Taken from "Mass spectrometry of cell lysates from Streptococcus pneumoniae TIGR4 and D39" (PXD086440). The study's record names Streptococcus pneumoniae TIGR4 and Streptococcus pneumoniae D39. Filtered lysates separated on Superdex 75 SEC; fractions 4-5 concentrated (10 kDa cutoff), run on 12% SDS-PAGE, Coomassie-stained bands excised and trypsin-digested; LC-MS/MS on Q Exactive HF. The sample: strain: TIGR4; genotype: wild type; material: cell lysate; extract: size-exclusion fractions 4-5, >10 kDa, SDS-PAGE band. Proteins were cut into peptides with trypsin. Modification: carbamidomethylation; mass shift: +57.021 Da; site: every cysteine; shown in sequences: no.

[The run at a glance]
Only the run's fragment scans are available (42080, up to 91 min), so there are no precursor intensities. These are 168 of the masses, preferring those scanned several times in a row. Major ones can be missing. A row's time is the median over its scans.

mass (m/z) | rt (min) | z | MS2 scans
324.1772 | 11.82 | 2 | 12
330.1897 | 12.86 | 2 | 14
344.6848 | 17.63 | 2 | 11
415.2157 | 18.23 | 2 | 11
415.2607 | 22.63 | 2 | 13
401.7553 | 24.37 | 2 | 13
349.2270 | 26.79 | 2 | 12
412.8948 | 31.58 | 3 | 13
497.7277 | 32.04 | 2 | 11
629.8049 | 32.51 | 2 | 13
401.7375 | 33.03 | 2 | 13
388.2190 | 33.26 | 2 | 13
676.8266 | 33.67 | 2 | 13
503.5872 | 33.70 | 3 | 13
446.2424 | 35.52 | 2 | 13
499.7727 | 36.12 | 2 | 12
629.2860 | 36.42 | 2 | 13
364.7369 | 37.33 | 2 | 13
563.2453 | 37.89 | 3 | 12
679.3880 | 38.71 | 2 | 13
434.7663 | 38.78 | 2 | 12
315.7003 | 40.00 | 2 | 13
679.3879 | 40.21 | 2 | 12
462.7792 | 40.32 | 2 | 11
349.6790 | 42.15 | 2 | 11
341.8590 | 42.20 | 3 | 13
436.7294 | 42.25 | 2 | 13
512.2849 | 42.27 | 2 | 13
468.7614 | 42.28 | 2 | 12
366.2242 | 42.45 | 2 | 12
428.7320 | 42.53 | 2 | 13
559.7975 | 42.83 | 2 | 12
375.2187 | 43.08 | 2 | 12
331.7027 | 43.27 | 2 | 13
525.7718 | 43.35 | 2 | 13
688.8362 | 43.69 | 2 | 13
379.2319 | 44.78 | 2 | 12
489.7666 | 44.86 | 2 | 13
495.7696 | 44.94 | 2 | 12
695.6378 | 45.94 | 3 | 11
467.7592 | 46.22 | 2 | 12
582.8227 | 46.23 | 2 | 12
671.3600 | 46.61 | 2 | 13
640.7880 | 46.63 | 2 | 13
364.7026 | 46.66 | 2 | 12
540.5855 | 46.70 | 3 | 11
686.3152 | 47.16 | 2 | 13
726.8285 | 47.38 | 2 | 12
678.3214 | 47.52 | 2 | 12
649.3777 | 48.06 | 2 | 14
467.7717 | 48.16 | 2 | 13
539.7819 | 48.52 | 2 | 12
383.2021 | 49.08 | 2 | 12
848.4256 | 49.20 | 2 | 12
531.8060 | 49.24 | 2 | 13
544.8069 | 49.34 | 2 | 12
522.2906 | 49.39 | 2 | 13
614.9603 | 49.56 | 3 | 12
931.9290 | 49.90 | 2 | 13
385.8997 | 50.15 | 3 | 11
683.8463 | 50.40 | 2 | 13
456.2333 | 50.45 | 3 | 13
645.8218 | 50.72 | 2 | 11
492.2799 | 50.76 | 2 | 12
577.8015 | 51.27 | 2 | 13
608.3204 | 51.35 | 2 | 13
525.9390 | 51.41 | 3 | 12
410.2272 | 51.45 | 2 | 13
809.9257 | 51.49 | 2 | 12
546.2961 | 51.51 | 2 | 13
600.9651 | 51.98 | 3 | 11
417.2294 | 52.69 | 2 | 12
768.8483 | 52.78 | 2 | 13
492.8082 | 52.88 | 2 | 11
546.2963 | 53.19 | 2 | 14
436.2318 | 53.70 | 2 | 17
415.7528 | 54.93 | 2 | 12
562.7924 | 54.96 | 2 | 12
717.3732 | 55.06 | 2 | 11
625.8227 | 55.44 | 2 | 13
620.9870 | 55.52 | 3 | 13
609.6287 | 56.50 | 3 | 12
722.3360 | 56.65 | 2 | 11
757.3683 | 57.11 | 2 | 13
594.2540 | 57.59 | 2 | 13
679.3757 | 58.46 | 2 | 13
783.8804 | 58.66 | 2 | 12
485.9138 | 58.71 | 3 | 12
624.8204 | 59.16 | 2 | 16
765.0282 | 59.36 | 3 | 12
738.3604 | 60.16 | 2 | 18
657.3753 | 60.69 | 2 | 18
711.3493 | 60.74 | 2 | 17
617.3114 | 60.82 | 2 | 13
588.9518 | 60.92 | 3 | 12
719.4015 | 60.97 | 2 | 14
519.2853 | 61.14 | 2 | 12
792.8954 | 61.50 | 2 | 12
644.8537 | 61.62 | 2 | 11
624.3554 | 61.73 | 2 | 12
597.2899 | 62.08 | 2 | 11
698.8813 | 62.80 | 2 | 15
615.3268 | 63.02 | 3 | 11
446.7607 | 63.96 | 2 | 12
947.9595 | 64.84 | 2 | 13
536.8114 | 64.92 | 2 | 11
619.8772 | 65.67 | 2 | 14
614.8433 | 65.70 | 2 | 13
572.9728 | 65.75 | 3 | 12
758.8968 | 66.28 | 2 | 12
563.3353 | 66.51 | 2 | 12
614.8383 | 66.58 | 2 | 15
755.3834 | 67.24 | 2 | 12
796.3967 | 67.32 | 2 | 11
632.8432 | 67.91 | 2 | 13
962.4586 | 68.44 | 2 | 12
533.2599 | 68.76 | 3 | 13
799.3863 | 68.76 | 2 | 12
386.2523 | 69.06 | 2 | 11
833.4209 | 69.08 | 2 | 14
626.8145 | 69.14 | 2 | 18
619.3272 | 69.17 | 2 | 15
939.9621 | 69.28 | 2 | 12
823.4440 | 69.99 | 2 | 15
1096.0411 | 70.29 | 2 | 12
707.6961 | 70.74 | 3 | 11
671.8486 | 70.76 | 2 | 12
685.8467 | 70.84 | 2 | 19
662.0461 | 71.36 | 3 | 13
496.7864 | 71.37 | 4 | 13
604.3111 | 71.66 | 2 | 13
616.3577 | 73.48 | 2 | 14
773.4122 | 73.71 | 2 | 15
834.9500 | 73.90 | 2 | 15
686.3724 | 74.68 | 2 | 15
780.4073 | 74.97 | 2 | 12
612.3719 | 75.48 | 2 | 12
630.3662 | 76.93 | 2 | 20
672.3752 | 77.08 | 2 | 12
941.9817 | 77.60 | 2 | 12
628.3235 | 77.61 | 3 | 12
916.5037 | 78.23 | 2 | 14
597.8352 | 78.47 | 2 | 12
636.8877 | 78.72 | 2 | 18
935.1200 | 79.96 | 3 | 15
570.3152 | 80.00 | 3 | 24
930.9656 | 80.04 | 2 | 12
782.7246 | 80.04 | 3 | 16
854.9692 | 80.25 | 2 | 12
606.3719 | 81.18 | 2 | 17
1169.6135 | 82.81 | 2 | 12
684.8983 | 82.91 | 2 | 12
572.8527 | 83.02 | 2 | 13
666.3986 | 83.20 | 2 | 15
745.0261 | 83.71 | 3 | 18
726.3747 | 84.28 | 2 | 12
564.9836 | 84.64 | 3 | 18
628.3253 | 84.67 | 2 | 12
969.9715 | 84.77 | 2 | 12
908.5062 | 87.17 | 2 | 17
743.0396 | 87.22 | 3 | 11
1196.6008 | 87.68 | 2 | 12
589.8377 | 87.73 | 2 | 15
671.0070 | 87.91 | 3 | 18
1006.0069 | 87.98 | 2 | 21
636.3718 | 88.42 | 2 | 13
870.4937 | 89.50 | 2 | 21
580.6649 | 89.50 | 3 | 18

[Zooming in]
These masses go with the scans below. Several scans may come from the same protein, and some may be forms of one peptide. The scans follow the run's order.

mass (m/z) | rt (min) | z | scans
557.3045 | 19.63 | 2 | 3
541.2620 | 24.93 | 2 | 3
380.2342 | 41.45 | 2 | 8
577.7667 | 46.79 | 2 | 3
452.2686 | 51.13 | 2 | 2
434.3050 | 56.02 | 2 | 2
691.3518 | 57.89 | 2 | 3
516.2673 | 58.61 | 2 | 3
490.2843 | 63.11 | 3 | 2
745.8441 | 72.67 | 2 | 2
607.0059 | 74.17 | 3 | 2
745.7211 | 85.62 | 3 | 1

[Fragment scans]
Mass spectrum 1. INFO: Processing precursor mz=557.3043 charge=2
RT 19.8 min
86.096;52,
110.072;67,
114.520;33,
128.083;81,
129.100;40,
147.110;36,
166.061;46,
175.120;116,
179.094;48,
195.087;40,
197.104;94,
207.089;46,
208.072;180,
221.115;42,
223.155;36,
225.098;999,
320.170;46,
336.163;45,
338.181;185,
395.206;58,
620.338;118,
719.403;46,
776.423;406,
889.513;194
Annotation: 175.120 is y1, 620.338 is y6, 719.403 is y7, 776.423 is y8, 889.513 is y9, 225.098 is b2, 338.181 is b3, 395.206 is b4, 207.089 is b2-H2O, 320.170 is b3-H2O, 197.104 is a2, 86.096 is immonium L/I, 110.072 is immonium H
Peptide matches:
1. SHIGVTATATR - 99%

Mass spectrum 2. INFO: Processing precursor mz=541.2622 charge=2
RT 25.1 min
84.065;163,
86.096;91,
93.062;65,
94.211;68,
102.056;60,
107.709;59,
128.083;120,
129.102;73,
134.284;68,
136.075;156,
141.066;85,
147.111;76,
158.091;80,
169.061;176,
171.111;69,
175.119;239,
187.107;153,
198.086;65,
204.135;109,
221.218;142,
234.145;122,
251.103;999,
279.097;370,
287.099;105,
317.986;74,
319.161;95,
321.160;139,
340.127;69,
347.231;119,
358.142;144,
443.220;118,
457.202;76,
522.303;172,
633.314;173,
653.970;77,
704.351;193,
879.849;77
Annotation: 147.111 is y1, 234.145 is y2, 347.231 is y3, 633.314 is y6, 704.351 is y7, 279.097 is b2, 129.102 is y1-H2O, 251.103 is a2, 171.111 is int VA, 287.099 is int GND, 86.096 is immonium L/I, 136.075 is immonium Y
Peptide matches:
1. DYVAGNDISK - 99%

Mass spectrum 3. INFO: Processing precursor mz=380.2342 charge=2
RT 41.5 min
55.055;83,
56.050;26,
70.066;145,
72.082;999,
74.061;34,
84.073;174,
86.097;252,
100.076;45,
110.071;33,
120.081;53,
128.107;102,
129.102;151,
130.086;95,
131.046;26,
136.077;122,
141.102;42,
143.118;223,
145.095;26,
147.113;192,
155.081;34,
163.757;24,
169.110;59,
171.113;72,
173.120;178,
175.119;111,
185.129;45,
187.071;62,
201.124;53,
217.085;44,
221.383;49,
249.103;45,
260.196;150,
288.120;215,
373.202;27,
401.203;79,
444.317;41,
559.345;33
Annotation: 147.113 is y1, 260.196 is y2, 444.317 is y4, 559.345 is y5, 201.124 is b2, 129.102 is y1-H2O, 130.086 is y1-NH3, 185.129 is int AL, 187.071 is int DA, 288.120 is int TDA, 401.203 is int TDAL, 72.082 is immonium V, 74.061 is immonium T, 86.097 is immonium L/I
Peptide matches:
1. VTDALIK - 60%

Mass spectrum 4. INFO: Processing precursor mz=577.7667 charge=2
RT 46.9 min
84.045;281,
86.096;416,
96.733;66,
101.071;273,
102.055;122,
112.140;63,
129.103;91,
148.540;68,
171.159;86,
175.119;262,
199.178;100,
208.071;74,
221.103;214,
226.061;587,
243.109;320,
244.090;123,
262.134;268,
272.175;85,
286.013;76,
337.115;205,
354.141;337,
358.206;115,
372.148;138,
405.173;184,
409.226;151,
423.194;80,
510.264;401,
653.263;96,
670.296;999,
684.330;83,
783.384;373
Annotation: 175.119 is y1, 409.226 is y3, 510.264 is y4, 670.296 is y5, 783.384 is y6, 244.090 is b2, 372.148 is b3, 653.263 is y5-NH3, 354.141 is b3-H2O, 102.055 is a1, 243.109 is int NQ, 84.045 is immonium E-H2O, 86.096 is immonium L/I, 101.071 is immonium Q
Peptide matches:
1. ENQICTFSR - 99%

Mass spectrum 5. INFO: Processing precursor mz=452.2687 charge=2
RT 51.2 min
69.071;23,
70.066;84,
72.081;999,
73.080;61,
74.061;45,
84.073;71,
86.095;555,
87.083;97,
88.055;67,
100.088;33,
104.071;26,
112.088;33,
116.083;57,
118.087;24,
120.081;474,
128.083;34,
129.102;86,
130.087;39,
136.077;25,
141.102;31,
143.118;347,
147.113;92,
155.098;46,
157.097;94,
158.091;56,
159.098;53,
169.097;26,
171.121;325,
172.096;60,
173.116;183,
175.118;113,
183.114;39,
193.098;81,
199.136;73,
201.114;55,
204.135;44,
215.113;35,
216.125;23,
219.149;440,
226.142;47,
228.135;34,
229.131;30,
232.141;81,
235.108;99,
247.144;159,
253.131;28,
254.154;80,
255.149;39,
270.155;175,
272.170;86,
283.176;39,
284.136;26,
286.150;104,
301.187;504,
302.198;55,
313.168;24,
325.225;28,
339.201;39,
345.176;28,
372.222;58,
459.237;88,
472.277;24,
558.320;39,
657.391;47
Annotation: 147.113 is y1, 204.135 is y2, 301.187 is y3, 372.222 is y4, 558.320 is y6, 657.391 is y7, 247.144 is b2, 129.102 is y1-H2O, 130.087 is y1-NH3, 283.176 is y3-H2O, 229.131 is b2-H2O, 219.149 is a2, 141.102 is int AP-CO, 169.097 is int AP, 70.066 is immonium P, 72.081 is immonium V, 120.081 is immonium F
Peptide matches:
1. FVVVSAPGK - 99%

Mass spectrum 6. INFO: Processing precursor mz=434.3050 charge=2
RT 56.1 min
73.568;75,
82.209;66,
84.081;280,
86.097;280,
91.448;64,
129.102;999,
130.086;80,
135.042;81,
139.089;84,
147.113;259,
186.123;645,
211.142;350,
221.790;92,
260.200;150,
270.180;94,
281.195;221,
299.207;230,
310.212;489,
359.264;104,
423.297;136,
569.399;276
Annotation: 147.113 is y1, 359.264 is y3, 569.399 is y5, 186.123 is b2, 299.207 is b3, 129.102 is y1-H2O, 130.086 is y1-NH3, 281.195 is b3-H2O, 211.142 is int IP, 310.212 is int PLV, 423.297 is int IPLV, 84.081 is immonium K-NH3, 86.097 is immonium L/I
Peptide matches:
1. GKIPLVIK - 98%

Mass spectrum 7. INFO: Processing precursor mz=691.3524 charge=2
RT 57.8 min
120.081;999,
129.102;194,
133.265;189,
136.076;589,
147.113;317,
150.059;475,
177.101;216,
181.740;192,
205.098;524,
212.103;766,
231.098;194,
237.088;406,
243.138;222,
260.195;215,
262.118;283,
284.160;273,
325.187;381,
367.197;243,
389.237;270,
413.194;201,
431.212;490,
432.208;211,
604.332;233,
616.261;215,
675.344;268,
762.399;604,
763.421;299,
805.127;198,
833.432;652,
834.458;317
Annotation: 147.113 is y1, 389.237 is y3, 604.332 is y5, 762.399 is y7, 833.432 is y8, 205.098 is b2, 262.118 is b3, 129.102 is y1-H2O, 177.101 is a2, 120.081 is immonium F
Peptide matches:
1. FGGSSLASASQLEK - 99%

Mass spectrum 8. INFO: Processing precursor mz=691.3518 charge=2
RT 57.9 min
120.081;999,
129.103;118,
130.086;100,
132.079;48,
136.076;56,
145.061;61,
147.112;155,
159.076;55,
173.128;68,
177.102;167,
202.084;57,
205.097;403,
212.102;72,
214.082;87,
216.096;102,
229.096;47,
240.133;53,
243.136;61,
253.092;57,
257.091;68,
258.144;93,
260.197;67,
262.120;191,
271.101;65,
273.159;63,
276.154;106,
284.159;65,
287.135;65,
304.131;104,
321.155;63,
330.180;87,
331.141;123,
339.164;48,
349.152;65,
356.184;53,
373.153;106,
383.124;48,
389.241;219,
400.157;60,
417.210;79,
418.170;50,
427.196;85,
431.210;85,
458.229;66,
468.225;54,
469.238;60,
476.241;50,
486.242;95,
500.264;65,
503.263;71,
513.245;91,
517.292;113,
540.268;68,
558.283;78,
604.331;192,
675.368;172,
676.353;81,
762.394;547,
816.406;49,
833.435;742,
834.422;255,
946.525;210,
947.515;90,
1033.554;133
Same precursor as scan 7 and at about the same time. The peaks in common include that scan's b2, b3, y1, y3, y5, y7 and y8.
Annotation: 147.112 is y1, 276.154 is y2, 389.241 is y3, 517.292 is y4, 604.331 is y5, 675.368 is y6, 762.394 is y7, 833.435 is y8, 946.525 is y9, 1033.554 is y10, 205.097 is b2, 262.120 is b3, 349.152 is b4, 129.103 is y1-H2O, 130.086 is y1-NH3, 258.144 is y2-H2O, 500.264 is y4-NH3, 816.406 is y8-NH3, 331.141 is b4-H2O, 418.170 is b5-H2O, 177.102 is a2, 321.155 is a4, 145.061 is int GS, 159.076 is int AS, 202.084 is int GGS, 216.096 is int SQ, 243.136 is int LE, 287.135 is int ASQ, 120.081 is immonium F
Peptide matches:
1. FGGSSLASASQLEK - 99%

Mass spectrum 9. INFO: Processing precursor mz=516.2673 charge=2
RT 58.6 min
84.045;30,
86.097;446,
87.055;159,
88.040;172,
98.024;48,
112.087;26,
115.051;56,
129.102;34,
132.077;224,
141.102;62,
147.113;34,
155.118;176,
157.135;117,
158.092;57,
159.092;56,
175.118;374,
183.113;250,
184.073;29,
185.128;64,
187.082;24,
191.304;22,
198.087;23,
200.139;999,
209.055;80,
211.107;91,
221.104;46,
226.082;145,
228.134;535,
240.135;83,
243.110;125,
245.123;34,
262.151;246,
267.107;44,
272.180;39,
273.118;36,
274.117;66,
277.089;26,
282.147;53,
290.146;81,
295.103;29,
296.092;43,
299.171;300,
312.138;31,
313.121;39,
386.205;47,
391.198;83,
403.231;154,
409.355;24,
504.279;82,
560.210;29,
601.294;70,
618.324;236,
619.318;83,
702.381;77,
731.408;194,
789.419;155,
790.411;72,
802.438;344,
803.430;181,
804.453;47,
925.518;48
Annotation: 175.118 is y1, 290.146 is y2, 403.231 is y3, 702.381 is y5, 789.419 is y6, 243.110 is b2, 158.092 is y1-NH3, 273.118 is y2-NH3, 386.205 is y3-NH3, 226.082 is b2-NH3, 87.055 is a1, 84.045 is immonium Q-NH3, 86.097 is immonium L/I, 88.040 is immonium D, 112.087 is immonium R-NH3, 159.092 is immonium W
Peptide matches:
1. NQSWIIDR - 99%
Further peaks fit a co-eluting peptide: NLALNIESR, 2+, precursor 515.29. Ions: 228.134 is b2, 262.151 is y2, 299.171 is b3, 504.279 is y4, 618.324 is y5, 731.408 is y6, 802.438 is y7

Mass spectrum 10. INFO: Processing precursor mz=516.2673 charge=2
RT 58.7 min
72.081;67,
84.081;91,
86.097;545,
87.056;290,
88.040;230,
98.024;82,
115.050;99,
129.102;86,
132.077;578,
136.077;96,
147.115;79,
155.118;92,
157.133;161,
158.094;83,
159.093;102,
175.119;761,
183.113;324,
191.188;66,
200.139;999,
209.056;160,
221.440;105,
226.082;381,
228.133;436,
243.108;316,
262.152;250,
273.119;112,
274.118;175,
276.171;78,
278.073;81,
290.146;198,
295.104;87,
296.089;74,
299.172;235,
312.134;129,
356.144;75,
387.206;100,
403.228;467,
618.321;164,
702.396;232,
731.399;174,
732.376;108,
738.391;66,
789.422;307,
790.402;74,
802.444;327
Same precursor as scan 9 and at about the same time. The peaks in common include scan 9's b2, y1, y2, y3, y5 and y6.
Annotation: 175.119 is y1, 290.146 is y2, 403.228 is y3, 702.396 is y5, 789.422 is y6, 243.108 is b2, 158.094 is y1-NH3, 273.119 is y2-NH3, 226.082 is b2-NH3, 312.134 is b3-H2O, 87.056 is a1, 274.118 is int SW, 86.097 is immonium L/I, 88.040 is immonium D, 159.093 is immonium W
Peptide matches:
1. NQSWIIDR - 99%
Further peaks fit a co-eluting peptide: NLALNIESR, 2+, precursor 515.29. Ions: 228.133 is b2, 262.152 is y2, 299.172 is b3, 618.321 is y5, 731.399 is y6, 802.444 is y7

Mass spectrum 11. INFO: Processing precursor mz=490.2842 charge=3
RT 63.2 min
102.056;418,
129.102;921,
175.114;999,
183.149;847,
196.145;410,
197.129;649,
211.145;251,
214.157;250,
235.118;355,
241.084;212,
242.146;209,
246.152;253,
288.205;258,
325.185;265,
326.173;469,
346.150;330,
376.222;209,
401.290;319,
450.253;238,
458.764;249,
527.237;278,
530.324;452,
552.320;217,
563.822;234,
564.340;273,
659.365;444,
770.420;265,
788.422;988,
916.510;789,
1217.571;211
Annotation: 288.205 is y2, 401.290 is y3, 530.324 is y4, 659.365 is y5, 788.422 is y6, 916.510 is y7, 458.764 is y7^2+, 563.822 is y9^2+, 376.222 is y9^3+, 242.146 is b2, 450.253 is y7-NH3^2+, 325.185 is b3-H2O, 326.173 is b3-NH3, 214.157 is a2, 183.149 is int PI-CO, 211.145 is int PI, 102.056 is immonium E
Peptide matches:
1. QLTPIKEEEILR - 99%

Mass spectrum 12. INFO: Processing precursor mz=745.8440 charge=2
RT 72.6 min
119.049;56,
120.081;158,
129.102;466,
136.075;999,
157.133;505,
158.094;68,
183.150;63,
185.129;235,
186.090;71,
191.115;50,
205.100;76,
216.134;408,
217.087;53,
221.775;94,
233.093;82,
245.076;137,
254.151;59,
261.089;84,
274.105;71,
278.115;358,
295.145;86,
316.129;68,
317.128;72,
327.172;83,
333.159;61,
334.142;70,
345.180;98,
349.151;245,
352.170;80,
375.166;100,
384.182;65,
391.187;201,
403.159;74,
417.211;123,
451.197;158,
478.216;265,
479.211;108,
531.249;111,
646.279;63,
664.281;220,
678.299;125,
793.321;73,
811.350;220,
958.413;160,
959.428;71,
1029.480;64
Annotation: 391.187 is y3, 478.216 is y4, 664.281 is y6, 811.350 is y7, 958.413 is y8, 185.129 is b2, 245.076 is y2-H2O, 157.133 is a2, 158.094 is int NA-CO, 186.090 is int NA, 216.134 is int SK, 274.105 is int GES, 278.115 is int YN, 295.145 is int FF, 316.129 is int FGE-H2O, 333.159 is int NAF, 334.142 is int FGE, 345.180 is int ESK, 349.151 is int YNA, 120.081 is immonium F, 136.075 is immonium Y
Peptide matches:
1. ALYNAFFGESKED - 99%

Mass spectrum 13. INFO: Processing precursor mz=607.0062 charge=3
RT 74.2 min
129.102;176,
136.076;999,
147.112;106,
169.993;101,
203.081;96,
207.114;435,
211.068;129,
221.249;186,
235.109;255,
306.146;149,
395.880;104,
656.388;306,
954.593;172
Annotation: 147.112 is y1, 656.388 is y6, 954.593 is y9, 235.109 is b2, 306.146 is b3, 129.102 is y1-H2O, 207.114 is a2, 136.076 is immonium Y
Peptide matches:
1. YAAMVSELGLKPAVLEK - 90%

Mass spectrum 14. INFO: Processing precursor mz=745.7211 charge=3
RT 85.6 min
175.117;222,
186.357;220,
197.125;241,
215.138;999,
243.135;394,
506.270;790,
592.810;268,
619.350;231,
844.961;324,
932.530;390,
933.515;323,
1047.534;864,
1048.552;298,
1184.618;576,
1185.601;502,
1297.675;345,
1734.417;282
Annotation: 175.117 is y1, 506.270 is y4, 619.350 is y5, 932.530 is y8, 1047.534 is y9, 1184.618 is y10, 592.810 is y10^2+, 1297.675 is y11, 243.135 is b2, 215.138 is a2
Peptide matches:
1. ELAYAGFSVLHDEALLPAYR - 90%

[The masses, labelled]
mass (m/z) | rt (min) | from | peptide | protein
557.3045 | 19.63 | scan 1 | SHIGVTATATR | Aspartokinase (A0A0H2ZN74)
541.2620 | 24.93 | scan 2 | DYVAGNDISK | Aspartokinase (A0A0H2ZN74)
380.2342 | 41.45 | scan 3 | VTDALIK (uncertain) | Aspartokinase (A0A0H2ZN74), if the peptide is right
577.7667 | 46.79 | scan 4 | ENQICTFSR | Aspartokinase (A0A0H2ZN74)
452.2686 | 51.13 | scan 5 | FVVVSAPGK | Aspartokinase (A0A0H2ZN74)
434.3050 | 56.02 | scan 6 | GKIPLVIK | Aspartokinase (A0A0H2ZN74)
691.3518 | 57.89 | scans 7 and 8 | FGGSSLASASQLEK | Aspartokinase (A0A0H2ZN74)
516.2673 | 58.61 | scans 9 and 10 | NQSWIIDR | a variant or close relative of Aspartokinase (A0A0H2ZN74)
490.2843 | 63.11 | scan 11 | QLTPIKEEEILR | Aspartokinase (A0A0H2ZN74)
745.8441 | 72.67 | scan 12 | ALYNAFFGESKED | Aspartokinase (A0A0H2ZN74)
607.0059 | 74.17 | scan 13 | YAAMVSELGLKPAVLEK | Aspartokinase (A0A0H2ZN74)
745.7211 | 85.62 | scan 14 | ELAYAGFSVLHDEALLPAYR | Aspartokinase (A0A0H2ZN74)

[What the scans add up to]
- Scans 1, 2, 4, 5, 6, 7, 8, 9, 10, 11, 12, 13 and 14: 11 peptides of Aspartokinase (SPD_0377, A0A0H2ZN74) or of its close relatives. Scan 3 may belong here too.